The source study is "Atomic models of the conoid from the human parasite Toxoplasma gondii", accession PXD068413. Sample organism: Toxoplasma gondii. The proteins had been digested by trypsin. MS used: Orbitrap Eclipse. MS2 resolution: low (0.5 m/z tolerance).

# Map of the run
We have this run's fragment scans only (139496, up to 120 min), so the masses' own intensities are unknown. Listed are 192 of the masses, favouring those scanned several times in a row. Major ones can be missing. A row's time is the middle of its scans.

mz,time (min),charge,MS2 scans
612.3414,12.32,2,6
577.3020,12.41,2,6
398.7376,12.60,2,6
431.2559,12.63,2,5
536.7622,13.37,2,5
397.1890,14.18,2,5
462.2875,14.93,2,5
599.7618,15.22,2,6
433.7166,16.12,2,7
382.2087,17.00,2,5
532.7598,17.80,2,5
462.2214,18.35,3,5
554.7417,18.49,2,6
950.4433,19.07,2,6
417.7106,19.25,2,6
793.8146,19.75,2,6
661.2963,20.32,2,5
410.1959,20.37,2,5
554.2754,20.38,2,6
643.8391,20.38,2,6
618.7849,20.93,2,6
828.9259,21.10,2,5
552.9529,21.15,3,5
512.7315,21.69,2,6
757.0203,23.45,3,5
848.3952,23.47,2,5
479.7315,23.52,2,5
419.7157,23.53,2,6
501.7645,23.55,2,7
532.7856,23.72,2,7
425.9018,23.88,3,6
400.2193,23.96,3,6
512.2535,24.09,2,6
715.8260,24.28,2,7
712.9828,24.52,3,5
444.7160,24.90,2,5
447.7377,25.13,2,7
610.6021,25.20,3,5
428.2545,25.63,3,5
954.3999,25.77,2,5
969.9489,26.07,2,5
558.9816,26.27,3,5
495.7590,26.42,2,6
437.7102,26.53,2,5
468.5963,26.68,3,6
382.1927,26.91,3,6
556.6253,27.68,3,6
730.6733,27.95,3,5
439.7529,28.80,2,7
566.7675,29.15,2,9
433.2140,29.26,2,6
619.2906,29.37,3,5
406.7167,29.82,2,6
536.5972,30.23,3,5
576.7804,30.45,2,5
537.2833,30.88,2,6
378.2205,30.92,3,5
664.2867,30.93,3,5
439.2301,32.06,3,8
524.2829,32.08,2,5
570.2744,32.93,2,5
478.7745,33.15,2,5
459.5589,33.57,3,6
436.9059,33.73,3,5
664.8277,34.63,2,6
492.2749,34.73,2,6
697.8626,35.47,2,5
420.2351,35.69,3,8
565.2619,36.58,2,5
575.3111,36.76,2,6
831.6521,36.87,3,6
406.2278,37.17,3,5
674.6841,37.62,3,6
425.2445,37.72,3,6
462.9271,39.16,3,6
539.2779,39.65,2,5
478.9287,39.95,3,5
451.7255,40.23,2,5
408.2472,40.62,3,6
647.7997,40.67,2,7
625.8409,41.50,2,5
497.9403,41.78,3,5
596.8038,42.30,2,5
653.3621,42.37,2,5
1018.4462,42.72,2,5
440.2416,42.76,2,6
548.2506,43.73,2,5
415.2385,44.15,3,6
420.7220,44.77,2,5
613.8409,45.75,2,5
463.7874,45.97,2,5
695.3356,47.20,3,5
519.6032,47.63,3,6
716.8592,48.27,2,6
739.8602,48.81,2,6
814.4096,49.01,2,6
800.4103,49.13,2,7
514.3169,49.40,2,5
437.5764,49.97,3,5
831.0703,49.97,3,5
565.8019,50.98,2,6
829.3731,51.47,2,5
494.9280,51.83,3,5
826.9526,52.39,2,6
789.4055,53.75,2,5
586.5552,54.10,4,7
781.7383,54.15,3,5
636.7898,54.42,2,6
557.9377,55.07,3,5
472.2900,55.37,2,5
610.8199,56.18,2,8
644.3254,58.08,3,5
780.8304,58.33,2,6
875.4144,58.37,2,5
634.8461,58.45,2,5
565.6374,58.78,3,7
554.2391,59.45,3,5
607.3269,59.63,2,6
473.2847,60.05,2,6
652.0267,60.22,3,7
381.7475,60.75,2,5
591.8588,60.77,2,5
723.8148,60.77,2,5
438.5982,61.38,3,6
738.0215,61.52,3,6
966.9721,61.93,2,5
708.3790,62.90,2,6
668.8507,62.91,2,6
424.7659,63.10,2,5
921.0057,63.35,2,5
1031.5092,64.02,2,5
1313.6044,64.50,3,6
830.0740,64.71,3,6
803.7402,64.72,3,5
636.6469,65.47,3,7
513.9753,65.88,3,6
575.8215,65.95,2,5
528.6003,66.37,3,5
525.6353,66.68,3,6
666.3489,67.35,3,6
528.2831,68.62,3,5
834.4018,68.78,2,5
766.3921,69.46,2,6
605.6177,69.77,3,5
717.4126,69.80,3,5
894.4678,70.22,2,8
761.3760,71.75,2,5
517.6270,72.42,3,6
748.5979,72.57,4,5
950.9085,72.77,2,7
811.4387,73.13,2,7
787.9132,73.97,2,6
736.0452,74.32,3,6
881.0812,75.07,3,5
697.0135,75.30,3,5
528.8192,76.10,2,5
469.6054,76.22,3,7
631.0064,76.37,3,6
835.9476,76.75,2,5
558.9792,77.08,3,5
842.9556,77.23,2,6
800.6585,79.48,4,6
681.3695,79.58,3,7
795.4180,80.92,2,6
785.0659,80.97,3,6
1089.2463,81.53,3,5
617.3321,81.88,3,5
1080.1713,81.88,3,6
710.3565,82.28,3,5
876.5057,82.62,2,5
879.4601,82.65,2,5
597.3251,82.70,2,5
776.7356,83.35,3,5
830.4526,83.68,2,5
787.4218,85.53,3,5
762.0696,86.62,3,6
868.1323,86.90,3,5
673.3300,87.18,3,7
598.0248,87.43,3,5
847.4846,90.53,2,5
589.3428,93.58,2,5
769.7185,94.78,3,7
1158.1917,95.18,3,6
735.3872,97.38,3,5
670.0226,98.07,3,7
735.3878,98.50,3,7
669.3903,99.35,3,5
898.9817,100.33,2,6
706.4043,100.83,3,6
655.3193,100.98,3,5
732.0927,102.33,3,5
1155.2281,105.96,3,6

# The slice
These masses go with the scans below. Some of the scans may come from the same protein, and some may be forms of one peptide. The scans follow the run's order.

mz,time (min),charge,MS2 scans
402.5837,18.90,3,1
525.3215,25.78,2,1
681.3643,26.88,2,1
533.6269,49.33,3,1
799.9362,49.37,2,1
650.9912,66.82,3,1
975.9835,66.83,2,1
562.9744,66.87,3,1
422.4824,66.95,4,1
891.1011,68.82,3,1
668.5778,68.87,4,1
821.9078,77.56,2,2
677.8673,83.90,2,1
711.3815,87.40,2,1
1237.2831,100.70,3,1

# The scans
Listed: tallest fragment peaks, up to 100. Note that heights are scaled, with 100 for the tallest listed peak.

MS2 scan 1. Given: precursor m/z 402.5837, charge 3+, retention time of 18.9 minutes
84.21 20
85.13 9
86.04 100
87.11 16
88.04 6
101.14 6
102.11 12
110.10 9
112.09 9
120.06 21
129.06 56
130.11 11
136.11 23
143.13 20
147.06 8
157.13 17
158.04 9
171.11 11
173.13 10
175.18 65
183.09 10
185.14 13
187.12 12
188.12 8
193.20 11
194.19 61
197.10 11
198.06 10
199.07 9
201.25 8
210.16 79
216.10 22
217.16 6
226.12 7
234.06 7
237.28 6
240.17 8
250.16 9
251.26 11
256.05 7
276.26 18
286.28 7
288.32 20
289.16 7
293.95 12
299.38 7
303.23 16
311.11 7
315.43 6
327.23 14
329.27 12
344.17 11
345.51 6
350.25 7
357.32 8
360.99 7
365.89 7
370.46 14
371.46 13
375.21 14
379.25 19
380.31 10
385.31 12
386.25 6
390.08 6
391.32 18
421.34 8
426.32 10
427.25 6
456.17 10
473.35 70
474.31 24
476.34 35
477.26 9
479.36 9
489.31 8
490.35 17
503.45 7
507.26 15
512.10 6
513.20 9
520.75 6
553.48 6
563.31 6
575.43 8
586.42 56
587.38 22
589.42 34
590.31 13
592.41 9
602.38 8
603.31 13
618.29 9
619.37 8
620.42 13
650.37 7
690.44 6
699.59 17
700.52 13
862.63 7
Interpretation: KTNYLLAVKR - high
Interpreted peaks:
mz,ion
86.04,immonium L/I
473.35,y4
175.18,y1
586.42,y5
474.31,y4 13C
136.11,immonium Y
587.38,y5 13C
157.13,y1-H2O
699.59,y6
303.23,y2
507.26,b4
327.23,b3-NH3
620.42,b5
385.31,y3-NH3
293.95,y5++
344.17,b3
602.38,b5-H2O
350.25,y6++
286.28,y2-NH3
862.63,y7
237.28,y4++
101.14,a1

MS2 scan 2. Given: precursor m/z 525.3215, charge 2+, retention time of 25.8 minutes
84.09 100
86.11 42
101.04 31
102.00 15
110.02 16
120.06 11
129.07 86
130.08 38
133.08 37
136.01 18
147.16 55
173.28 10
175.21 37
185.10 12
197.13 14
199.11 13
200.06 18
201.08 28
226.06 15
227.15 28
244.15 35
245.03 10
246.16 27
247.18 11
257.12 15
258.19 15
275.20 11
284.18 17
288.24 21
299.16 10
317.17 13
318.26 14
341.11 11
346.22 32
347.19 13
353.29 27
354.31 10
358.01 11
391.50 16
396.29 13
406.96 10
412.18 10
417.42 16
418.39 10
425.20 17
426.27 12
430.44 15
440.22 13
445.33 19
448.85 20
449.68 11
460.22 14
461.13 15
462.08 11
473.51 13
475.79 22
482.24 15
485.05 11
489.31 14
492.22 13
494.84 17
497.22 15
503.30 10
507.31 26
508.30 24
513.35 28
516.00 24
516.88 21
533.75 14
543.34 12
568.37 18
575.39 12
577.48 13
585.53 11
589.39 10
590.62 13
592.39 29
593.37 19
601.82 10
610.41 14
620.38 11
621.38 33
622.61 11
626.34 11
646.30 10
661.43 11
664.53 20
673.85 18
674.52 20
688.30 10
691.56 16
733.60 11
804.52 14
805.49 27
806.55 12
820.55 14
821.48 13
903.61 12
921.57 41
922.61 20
Relative to scan 1, the neutral mass is about 156.10 Da lighter. Recurring here: scan 1's b4 and b5. Shifted by that mass: that scan's y2 to 147.16 (y1 here), y4 to 317.17 (y3 here), y5 to 430.44 (y4 here), y6 to 543.34 (y5 here).
Interpretation: KTNYLLAVK - high
Interpreted peaks:
mz,ion
129.07,y1-H2O
147.16,y1
86.11,immonium L/I
921.57,y8
101.04,a1
246.16,y2
507.31,b4
922.61,y8 13C
136.01,immonium Y
430.44,y4
820.55,y7
804.52,b7
489.31,b4-H2O
317.17,y3
903.61,b8
543.34,y5
733.60,b6
620.38,b5

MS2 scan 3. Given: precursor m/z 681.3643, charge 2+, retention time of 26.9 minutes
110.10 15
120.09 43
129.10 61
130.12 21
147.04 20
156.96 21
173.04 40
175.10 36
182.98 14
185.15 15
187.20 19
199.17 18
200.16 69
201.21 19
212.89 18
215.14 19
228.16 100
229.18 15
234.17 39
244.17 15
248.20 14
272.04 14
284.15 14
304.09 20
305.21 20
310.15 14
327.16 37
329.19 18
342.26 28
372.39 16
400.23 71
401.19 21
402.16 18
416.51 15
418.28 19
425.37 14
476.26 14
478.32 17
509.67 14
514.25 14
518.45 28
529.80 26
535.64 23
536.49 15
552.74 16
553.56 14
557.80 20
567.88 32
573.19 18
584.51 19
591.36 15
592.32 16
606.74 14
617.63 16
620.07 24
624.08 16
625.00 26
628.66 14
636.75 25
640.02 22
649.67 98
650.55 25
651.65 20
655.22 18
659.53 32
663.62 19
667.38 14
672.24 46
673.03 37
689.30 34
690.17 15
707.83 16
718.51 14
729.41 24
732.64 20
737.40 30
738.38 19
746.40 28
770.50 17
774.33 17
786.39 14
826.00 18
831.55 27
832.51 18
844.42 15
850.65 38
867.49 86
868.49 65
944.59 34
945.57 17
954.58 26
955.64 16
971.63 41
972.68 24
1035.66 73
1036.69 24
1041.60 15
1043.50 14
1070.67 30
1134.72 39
Interpretation: NLVGQLSAM[+15.9949]KER - high
Interpreted peaks:
mz,ion
228.16,b2
1035.66,y9
200.16,a2
672.24,precursor-H2O++
1134.72,y10
850.65,y7
327.16,b3
175.10,y1
567.88,y10++
737.40,y6
518.45,y9++
1036.69,y9 13C
304.09,y2
1041.60,b10-NH3
310.15,b3-NH3

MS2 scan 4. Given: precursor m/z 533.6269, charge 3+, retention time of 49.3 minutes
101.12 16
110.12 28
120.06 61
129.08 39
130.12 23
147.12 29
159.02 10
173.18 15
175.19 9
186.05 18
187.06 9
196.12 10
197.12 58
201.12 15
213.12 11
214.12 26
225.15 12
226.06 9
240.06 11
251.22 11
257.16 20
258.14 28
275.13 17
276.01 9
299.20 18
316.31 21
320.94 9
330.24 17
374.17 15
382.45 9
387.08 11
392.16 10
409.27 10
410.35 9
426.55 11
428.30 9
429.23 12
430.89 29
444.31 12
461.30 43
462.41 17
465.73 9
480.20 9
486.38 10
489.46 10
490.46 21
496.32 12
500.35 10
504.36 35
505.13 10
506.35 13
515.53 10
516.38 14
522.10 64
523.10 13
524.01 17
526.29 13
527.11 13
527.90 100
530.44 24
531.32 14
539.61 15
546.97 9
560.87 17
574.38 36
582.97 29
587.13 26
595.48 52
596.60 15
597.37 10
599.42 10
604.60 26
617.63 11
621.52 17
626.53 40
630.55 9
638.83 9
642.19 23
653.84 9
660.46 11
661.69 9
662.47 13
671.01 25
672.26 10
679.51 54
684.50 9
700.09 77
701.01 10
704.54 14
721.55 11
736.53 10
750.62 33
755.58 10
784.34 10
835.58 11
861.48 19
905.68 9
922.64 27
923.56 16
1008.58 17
Interpretation: QLGQLHSNFLSVQK - high
Interpreted peaks:
mz,ion
527.90,precursor-H2O+++
120.06,immonium F
679.51,y12++
461.30,y4
129.08,y1-H2O
574.38,y5
504.36,b9-H2O++
147.12,y1
110.12,immonium H
922.64,y8
587.13,y10++
530.44,y9++
299.20,b3
462.41,y4 13C
275.13,y2
101.12,a1
923.56,y8 13C
374.17,y3
835.58,y7
721.55,y6
409.27,b4-H2O or y7-H2O++

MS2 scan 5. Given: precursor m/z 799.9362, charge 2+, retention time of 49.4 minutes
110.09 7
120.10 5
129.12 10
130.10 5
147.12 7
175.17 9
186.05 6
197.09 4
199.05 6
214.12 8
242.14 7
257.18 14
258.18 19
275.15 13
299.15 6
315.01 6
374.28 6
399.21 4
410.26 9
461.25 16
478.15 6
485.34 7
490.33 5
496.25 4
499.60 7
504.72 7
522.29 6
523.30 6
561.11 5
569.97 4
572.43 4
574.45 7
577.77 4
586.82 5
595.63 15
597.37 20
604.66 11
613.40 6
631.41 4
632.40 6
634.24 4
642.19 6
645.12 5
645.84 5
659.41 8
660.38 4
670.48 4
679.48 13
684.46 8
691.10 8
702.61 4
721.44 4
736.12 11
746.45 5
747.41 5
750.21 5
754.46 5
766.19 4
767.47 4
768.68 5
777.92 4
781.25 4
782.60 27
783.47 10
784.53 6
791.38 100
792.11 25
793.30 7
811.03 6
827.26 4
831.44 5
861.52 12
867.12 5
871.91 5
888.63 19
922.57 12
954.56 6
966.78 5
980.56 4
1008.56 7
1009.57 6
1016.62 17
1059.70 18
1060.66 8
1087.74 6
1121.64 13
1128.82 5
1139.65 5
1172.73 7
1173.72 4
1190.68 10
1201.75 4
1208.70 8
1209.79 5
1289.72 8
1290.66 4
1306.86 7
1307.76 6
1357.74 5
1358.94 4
Same neutral mass as scan 4, at another charge and at about the same time. Recurring here: that scan's y1, y2, y3, y4, y5, y6, y8 and y12++.
Interpretation: QLGQLHSNFLSVQK - high
Interpreted peaks:
mz,ion
791.38,precursor-H2O++
258.18,y2-NH3
1059.70,y9
461.25,y4
257.18,y2-H2O
275.15,y2
679.48,y12++
1121.64,b10-NH3
922.57,y8
861.52,b8-NH3
736.12,y13++
129.12,y1-H2O
410.26,b4-NH3
214.12,a2
659.41,b6-H2O
1060.66,y9 13C
1208.70,b11-NH3
147.12,y1
242.14,b2
574.45,y5
1008.56,b9-NH3
110.09,immonium H
1172.73,y10
522.29,b5-H2O
299.15,b3
374.28,y3
120.10,immonium F
1357.74,y12
747.41,b7-NH3
746.45,b7-H2O
1209.79,b11-NH3 13C
1173.72,y10 13C
399.21,a4
721.44,y6
1358.94,y12 13C

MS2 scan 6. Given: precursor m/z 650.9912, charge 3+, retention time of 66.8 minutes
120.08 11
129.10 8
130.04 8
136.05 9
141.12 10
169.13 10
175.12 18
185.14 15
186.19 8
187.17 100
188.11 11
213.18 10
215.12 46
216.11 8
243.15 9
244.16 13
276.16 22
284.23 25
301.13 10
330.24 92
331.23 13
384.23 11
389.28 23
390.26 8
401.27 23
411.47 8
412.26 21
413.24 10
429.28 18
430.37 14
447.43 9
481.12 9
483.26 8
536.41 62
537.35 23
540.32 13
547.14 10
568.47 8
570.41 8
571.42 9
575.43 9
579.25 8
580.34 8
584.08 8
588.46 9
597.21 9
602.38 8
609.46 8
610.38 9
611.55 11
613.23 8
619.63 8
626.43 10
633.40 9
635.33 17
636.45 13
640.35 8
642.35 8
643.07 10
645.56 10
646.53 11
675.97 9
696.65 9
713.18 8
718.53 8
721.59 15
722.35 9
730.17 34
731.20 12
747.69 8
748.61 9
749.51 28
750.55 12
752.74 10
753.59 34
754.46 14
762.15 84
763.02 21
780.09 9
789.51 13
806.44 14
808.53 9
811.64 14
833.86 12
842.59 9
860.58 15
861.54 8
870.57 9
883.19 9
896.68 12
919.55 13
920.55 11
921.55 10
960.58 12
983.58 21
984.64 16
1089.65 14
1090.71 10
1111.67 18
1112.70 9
Interpretation: TLDVPADQQSM[+15.9949]NVFLTR - high
Interpreted peaks:
mz,ion
187.17,a2
330.24,b3
762.15,y13++
536.41,y4
215.12,b2
749.51,y6
537.35,y4 13C
389.28,y3
276.16,y2
983.58,y8
175.12,y1
1111.67,y9
429.28,b4
635.33,y5
984.64,y8 13C
811.64,y14++
750.55,y6 13C
120.08,immonium F
1112.70,y9 13C
390.26,y3 13C
580.34,b6-NH3
579.25,b6-H2O

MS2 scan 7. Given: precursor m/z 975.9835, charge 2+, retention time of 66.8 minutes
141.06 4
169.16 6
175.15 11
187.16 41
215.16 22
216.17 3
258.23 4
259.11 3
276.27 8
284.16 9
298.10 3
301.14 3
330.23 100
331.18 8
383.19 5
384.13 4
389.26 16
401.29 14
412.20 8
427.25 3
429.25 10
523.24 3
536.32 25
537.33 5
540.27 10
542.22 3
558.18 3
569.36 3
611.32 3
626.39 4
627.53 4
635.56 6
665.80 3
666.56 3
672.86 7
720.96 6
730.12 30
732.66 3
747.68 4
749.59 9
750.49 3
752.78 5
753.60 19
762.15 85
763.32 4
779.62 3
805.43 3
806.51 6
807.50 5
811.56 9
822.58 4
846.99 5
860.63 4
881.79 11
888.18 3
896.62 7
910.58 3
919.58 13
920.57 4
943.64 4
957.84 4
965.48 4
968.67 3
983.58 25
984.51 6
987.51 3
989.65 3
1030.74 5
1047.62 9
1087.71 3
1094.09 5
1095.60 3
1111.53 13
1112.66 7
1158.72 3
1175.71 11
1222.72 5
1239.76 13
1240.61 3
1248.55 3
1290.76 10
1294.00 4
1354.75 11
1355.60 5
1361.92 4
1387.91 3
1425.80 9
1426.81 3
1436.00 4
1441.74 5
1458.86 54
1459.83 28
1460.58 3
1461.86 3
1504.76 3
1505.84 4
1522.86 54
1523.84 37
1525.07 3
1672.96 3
Same neutral mass as scan 6, at another charge and at about the same time. The peaks in common include that scan's y3, y4, y5, y6, y8, y9, y13++ and y14++.
Interpretation: TLDVPADQQSM[+15.9949]NVFLTR - high
Interpreted peaks:
mz,ion
330.23,b3
762.15,y13++
1522.86,y13
187.16,a2
1523.84,y13 13C
983.58,y8
536.32,y4
215.16,b2
389.26,y3
401.29,a4
1111.53,y9
1239.76,y10
175.15,y1
1354.75,y11
429.25,b4
749.59,y6
811.56,y14++
1425.80,y12
412.20,b4-NH3
276.27,y2
1112.66,y9 13C
896.62,y7
984.51,y8 13C
635.56,y5
1222.72,y10-NH3
537.33,y4 13C
1355.60,y11 13C
822.58,b8-H2O
965.48,y8-H2O
1505.84,y13-NH3
258.23,y2-H2O
750.49,y6 13C
1426.81,y12 13C
1504.76,y13-H2O
1240.61,y10 13C
569.36,a6

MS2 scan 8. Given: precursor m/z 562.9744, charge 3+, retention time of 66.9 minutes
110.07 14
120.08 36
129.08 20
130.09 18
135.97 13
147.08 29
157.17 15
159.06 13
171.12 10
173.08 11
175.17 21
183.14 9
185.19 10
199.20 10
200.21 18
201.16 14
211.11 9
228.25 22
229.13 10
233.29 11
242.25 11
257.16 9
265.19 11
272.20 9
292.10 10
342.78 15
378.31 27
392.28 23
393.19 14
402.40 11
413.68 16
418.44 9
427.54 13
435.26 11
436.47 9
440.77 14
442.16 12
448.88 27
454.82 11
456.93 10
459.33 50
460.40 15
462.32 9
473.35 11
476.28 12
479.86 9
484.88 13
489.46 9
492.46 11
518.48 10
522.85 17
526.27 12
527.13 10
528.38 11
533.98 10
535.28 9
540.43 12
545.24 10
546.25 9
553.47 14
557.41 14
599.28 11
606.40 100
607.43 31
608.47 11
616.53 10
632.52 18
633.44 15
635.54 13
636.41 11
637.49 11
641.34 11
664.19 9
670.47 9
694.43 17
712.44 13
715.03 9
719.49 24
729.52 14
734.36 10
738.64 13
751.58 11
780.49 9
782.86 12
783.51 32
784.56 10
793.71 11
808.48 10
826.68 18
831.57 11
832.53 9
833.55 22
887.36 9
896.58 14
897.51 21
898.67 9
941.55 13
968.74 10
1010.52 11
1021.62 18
Interpretation: HKFDLAAANIFGGAVR - high
Interpreted peaks:
mz,ion
606.40,y6
459.33,y5
120.08,immonium F
783.51,b7
607.43,y6 13C
719.49,y7
392.28,b7++
833.55,y8
175.17,y1
694.43,b6-H2O
157.17,y1-H2O
460.40,y5 13C
712.44,b6
484.88,b9++
528.38,b4
402.40,y4
641.34,b5
784.56,b7 13C

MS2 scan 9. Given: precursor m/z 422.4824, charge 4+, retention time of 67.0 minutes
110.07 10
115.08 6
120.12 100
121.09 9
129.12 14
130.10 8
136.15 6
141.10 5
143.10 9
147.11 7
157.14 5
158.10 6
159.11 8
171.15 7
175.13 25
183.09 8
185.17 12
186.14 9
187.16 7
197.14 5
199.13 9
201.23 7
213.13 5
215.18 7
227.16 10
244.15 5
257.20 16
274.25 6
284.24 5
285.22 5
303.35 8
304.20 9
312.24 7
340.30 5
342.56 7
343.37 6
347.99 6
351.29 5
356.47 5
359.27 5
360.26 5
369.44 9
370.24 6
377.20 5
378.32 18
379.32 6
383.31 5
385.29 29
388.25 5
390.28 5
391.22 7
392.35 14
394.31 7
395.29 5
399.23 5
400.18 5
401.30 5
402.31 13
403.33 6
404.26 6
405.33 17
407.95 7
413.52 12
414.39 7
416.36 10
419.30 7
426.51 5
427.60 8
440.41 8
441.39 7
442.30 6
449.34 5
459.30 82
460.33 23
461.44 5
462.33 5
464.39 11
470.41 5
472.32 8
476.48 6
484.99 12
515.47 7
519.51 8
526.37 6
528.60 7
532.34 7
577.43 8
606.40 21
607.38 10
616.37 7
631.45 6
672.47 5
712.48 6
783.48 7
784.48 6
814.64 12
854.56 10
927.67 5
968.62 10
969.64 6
Same neutral mass as scan 8, at another charge and at about the same time. Recurring here: that scan's b6, b7, b7++, b9++, y1, y4, y5 and y6.
Interpretation: HKFDLAAANIFGGAVR - high
Interpreted peaks:
mz,ion
120.12,immonium F
459.30,y5
385.29,a3 or y4-NH3
175.13,y1
460.33,y5 13C
606.40,y6
257.20,y2-NH3
392.35,b7++
402.31,y4
484.99,b9++
607.38,y6 13C
968.62,b9
110.07,immonium H
854.56,b8
783.48,b7
712.48,b6
969.64,b9 13C
274.25,y2
157.14,y1-H2O

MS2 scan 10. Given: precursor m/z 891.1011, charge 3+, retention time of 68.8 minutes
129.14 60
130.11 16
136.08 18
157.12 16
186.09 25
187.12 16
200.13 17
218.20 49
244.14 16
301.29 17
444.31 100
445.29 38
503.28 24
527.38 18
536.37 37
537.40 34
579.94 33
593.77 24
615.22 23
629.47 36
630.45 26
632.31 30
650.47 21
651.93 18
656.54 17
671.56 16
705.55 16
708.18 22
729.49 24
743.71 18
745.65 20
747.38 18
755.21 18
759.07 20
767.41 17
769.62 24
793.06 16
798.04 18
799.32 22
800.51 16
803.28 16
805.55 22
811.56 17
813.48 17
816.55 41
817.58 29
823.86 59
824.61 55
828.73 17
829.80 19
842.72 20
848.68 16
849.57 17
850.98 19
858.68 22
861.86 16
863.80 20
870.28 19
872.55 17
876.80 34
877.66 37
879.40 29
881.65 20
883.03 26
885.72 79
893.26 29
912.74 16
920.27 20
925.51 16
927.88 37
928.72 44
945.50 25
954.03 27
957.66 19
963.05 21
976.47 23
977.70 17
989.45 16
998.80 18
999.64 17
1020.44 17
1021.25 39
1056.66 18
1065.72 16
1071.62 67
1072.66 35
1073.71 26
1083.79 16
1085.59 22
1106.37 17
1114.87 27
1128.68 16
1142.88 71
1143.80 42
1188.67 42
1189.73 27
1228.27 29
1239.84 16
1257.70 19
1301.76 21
Interpretation: SDGKDEDATGPLALLDKEGESVPEAK - high
Interpreted peaks:
mz,ion
444.31,y4
1142.88,y22++
129.14,y1-H2O
823.86,y24+++
218.20,y2
928.72,b18++
1188.67,y11
816.55,y8
445.29,y4 13C
927.88,y18++
629.47,b13++
876.80,y17++
632.31,b6
1114.87,b22++
1189.73,y11 13C
630.45,y6
945.50,y9
503.28,b5
593.77,b12++
976.47,b10
708.18,y13++
1301.76,y12
963.05,y19++
1257.70,b13
747.38,b7
743.71,y14++ or b22+++
848.68,y16++

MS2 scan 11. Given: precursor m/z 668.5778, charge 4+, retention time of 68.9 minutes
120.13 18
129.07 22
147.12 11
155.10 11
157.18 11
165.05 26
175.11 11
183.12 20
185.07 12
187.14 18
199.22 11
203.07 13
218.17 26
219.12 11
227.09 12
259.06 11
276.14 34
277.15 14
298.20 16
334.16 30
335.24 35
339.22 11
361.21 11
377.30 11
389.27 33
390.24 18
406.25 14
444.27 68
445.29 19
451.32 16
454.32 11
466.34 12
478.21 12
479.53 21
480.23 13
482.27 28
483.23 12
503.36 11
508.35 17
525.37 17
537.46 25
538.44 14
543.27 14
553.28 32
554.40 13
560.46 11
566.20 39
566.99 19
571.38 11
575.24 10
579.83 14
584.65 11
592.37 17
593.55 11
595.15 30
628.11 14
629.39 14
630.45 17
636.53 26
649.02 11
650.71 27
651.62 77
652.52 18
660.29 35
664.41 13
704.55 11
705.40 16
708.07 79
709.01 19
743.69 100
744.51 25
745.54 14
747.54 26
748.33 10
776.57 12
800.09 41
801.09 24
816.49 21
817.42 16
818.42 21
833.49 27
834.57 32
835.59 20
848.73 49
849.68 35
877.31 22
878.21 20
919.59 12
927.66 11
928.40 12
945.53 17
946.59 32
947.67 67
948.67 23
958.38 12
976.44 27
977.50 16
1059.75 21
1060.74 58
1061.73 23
Same neutral mass as scan 10, at another charge and at about the same time. Shared peaks include scan 10's y2, y4, y6, y8, y9, y13++, y16++ and y18++.
Interpretation: SDGKDEDATGPLALLDKEGESVPEAK - high
Interpreted peaks:
mz,ion
743.69,y14++ or b22+++
708.07,y13++
651.62,y12++
444.27,y4
848.73,y16++
800.09,y15++ or b16++
566.20,y16+++
595.15,y11++
976.44,b10
218.17,y2
537.46,b11++ or y10++
877.31,y17++
816.49,y8
818.42,b8
445.29,y4 13C
525.37,y5-H2O
630.45,y6
945.53,y9
977.50,b10 13C
543.27,y5
629.39,b13++
664.41,precursor-H2O++++
203.07,b2
185.07,b2-H2O
958.38,b10-H2O
928.40,b18++ or y9-NH3
175.11,a2
503.36,b5
927.66,y18++
147.12,y1

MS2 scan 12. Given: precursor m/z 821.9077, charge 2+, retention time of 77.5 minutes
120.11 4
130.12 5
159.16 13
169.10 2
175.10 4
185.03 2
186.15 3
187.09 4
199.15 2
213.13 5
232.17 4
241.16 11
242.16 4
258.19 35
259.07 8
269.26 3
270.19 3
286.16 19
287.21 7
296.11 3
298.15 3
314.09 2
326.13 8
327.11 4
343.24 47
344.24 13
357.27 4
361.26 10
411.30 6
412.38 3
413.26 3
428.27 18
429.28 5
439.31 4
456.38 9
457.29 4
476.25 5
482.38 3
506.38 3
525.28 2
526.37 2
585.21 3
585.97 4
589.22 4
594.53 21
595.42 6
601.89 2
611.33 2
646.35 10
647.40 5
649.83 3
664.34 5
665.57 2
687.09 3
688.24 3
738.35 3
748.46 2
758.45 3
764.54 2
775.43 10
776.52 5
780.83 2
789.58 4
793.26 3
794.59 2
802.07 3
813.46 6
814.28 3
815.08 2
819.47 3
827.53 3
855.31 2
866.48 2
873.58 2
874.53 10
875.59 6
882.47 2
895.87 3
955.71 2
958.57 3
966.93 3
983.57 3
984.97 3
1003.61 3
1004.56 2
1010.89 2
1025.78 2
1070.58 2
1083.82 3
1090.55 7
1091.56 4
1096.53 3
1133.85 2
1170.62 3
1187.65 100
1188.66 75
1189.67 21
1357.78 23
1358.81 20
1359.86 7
Interpretation: WVGLPSEVEGLDEGR - high
Interpreted peaks:
mz,ion
1187.65,y11
1188.66,y11 13C
343.24,b3
258.19,a2
1357.78,y13
594.53,y11++
1358.81,y13 13C
286.16,b2
428.27,a4
361.26,y3
646.35,y6
874.53,y8
775.43,y7
456.38,b4
1090.55,y10
875.59,y8 13C
647.40,y6 13C
776.52,y7 13C
476.25,y4
1091.56,y10 13C
232.17,y2
175.10,y1
1170.62,y11-NH3
1003.61,y9
758.45,y7-NH3
1004.56,y9 13C

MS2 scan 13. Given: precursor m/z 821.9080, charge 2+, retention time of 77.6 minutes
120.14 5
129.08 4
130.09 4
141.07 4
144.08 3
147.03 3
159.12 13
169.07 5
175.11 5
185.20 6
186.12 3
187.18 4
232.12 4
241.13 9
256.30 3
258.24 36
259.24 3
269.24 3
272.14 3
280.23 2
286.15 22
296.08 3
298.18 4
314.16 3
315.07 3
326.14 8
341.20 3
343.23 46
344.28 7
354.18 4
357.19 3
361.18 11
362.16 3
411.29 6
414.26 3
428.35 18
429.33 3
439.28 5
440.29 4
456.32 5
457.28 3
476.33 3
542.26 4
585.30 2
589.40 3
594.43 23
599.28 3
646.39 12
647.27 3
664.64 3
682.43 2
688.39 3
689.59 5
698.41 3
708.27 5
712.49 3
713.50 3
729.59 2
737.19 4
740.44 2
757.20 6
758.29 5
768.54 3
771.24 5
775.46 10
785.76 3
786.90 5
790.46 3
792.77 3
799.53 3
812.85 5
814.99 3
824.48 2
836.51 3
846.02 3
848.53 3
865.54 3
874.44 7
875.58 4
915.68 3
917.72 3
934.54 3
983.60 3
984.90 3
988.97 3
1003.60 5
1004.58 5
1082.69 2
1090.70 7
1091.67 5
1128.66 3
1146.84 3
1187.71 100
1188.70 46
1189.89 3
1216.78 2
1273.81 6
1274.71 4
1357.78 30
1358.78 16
The same precursor as scan 12 and at about the same time. Shared peaks include scan 12's y6, y7, y8, y9, y10, y11, y11++ and y13.
Interpretation: WVGLPSEVEGLDEGR - high
Interpreted peaks:
mz,ion
1187.71,y11
343.23,b3
1188.70,y11 13C
258.24,a2
1357.78,y13
594.43,y11++
286.15,b2
428.35,a4
1358.78,y13 13C
646.39,y6
361.18,y3
775.46,y7
1090.70,y10
874.44,y8
175.11,y1
1003.60,y9
456.32,b4
1091.67,y10 13C
232.12,y2
875.58,y8 13C
589.40,y5
362.16,y3 13C
647.27,y6 13C
476.33,y4

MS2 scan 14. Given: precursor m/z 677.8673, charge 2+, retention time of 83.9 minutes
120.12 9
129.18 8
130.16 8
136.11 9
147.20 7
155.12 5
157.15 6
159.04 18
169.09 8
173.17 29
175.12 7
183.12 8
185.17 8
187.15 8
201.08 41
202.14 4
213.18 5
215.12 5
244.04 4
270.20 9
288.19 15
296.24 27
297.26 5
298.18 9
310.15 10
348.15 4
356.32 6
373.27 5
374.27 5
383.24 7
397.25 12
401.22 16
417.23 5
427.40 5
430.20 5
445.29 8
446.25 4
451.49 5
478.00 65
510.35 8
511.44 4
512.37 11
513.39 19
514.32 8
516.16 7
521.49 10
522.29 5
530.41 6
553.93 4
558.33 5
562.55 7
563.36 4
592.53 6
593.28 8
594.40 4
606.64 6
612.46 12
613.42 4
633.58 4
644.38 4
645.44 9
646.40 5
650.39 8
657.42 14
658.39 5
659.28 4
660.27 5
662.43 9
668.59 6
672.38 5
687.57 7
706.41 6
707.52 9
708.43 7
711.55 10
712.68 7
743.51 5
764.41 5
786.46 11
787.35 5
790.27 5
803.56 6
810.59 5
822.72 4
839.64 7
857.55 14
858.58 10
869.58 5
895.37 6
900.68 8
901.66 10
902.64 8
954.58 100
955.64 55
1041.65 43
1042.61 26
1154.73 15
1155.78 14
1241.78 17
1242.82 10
Interpretation: LSLSPAEFLSYK - high
Interpreted peaks:
mz,ion
954.58,y8
478.00,y8++
955.64,y8 13C
1041.65,y9
201.08,b2
173.17,a2
296.24,b3-H2O
1042.61,y9 13C
1241.78,y11
401.22,b4
1154.73,y10
857.55,y7
657.42,y5
397.25,y3
612.46,y11-H2O++
512.37,y9-H2O++
786.46,y6
521.49,y9++
858.58,y7 13C
310.15,y2
1242.82,y11 13C
120.12,immonium F
136.11,immonium Y
510.35,y4
130.16,y1-NH3
129.18,y1-H2O
183.12,b2-H2O
147.20,y1
383.24,b4-H2O
658.39,y5 13C
787.35,y6 13C
373.27,a4

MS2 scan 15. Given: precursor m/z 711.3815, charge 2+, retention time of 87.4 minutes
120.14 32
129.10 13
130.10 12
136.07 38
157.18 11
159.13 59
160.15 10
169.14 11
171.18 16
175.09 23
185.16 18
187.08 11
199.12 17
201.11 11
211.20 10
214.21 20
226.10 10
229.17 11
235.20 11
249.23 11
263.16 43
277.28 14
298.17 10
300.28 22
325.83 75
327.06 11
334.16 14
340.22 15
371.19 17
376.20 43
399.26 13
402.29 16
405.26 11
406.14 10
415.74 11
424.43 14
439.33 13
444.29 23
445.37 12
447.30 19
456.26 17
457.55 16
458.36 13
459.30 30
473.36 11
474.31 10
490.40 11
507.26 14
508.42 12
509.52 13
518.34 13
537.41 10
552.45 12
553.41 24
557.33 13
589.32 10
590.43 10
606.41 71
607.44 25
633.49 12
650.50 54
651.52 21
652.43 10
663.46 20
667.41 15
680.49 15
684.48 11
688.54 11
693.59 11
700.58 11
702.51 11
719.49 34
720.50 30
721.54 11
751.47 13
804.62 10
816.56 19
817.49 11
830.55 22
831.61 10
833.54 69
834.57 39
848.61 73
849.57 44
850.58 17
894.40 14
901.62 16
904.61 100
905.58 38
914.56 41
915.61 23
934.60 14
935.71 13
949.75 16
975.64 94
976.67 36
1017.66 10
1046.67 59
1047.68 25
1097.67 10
Against scan 9, the neutral mass is about 265.15 Da lighter. The peaks in common include scan 9's y1, y4, y5 and y6. Moved by the same mass: that scan's b6 to 447.30 (b4 here), b7 to 518.34 (b5 here), b8 to 589.32 (b6 here).
Interpretation: FDLAAANIFGGAVR - high
Interpreted peaks:
mz,ion
904.61,y9
975.64,y10
606.41,y6
833.54,y8
1046.67,y11
376.20,b3
263.16,b2
834.57,y8 13C
905.58,y9 13C
976.67,y10 13C
719.49,y7
459.30,y5
607.44,y6 13C
1047.68,y11 13C
175.09,y1
816.56,b8
447.30,b4
402.29,y4
518.34,b5
235.20,a2
817.49,b8 13C
157.18,y1-H2O
589.32,b6

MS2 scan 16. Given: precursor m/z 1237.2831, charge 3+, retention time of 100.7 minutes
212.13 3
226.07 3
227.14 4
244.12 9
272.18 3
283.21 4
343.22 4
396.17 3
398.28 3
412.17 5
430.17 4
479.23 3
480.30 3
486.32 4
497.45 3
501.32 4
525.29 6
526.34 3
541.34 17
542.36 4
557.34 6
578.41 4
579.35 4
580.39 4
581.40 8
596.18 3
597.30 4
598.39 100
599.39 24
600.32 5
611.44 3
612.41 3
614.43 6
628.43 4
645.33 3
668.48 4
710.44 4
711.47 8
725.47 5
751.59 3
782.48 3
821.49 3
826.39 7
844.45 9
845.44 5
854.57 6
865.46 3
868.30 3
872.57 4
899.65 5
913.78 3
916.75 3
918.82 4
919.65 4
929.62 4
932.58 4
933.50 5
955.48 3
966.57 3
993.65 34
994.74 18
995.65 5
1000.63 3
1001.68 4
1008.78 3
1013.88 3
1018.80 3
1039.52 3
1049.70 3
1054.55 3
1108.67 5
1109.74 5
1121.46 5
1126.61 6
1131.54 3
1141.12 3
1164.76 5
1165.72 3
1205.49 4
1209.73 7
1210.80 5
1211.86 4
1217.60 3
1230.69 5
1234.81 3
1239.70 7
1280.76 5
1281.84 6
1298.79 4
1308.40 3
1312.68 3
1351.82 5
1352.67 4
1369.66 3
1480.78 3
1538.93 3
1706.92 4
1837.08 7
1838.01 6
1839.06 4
Interpretation: DQVSIAEEGPIASAVEYIPTSAEAATDPNALPPQTR selected as M+1 - high
Interpreted peaks:
mz,ion
598.39,y5
993.65,y9
599.39,y5 13C
994.74,y9 13C
844.45,a8
244.12,b2
711.47,y6
581.40,y5-NH3
1209.73,y11
1837.08,y18
1838.01,y18 13C
614.43,b6
1280.76,y12
1351.82,y13
725.47,b7-H2O
1108.67,y10
343.22,b3
501.32,y4
580.39,y5-H2O
929.62,b9
227.14,b2-NH3
872.57,b8
1352.67,y13 13C
1480.78,y14
782.48,y7

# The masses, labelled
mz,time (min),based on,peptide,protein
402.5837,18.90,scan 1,KTNYLLAVKR,B-box zinc finger domain-containing protein (A0A125YZK2)
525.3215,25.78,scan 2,KTNYLLAVK,B-box zinc finger domain-containing protein (A0A125YZK2)
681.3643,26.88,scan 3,NLVGQLSAM[+15.9949]KER,B-box zinc finger domain-containing protein (A0A125YZK2)
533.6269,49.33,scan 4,QLGQLHSNFLSVQK,B-box zinc finger domain-containing protein (A0A125YZK2)
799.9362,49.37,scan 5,QLGQLHSNFLSVQK,B-box zinc finger domain-containing protein (A0A125YZK2)
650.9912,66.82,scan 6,TLDVPADQQSM[+15.9949]NVFLTR,B-box zinc finger domain-containing protein (A0A125YZK2)
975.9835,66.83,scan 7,TLDVPADQQSM[+15.9949]NVFLTR,B-box zinc finger domain-containing protein (A0A125YZK2)
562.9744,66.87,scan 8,HKFDLAAANIFGGAVR,B-box zinc finger domain-containing protein (A0A125YZK2)
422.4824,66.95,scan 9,HKFDLAAANIFGGAVR,B-box zinc finger domain-containing protein (A0A125YZK2)
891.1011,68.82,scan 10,SDGKDEDATGPLALLDKEGESVPEAK,B-box zinc finger domain-containing protein (A0A125YZK2)
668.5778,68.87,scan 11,SDGKDEDATGPLALLDKEGESVPEAK,B-box zinc finger domain-containing protein (A0A125YZK2)
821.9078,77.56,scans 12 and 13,WVGLPSEVEGLDEGR,B-box zinc finger domain-containing protein (A0A125YZK2)
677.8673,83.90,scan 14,LSLSPAEFLSYK,B-box zinc finger domain-containing protein (A0A125YZK2)
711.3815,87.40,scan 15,FDLAAANIFGGAVR,B-box zinc finger domain-containing protein (A0A125YZK2)
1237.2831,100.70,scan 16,DQVSIAEEGPIASAVEYIPTSAEAATDPNALPPQTR selected as M+1,B-box zinc finger domain-containing protein (A0A125YZK2)

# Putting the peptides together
- Scans 1, 2, 3, 4, 5, 6, 7, 8, 9, 10, 11, 12, 13, 14, 15 and 16: 11 peptides of B-box zinc finger domain-containing protein (TGME49_242320, A0A125YZK2). These scans cover residues 367-380, 388-409, 430-457, 493-509, 522-562 and 578-613 of its 1073 residues.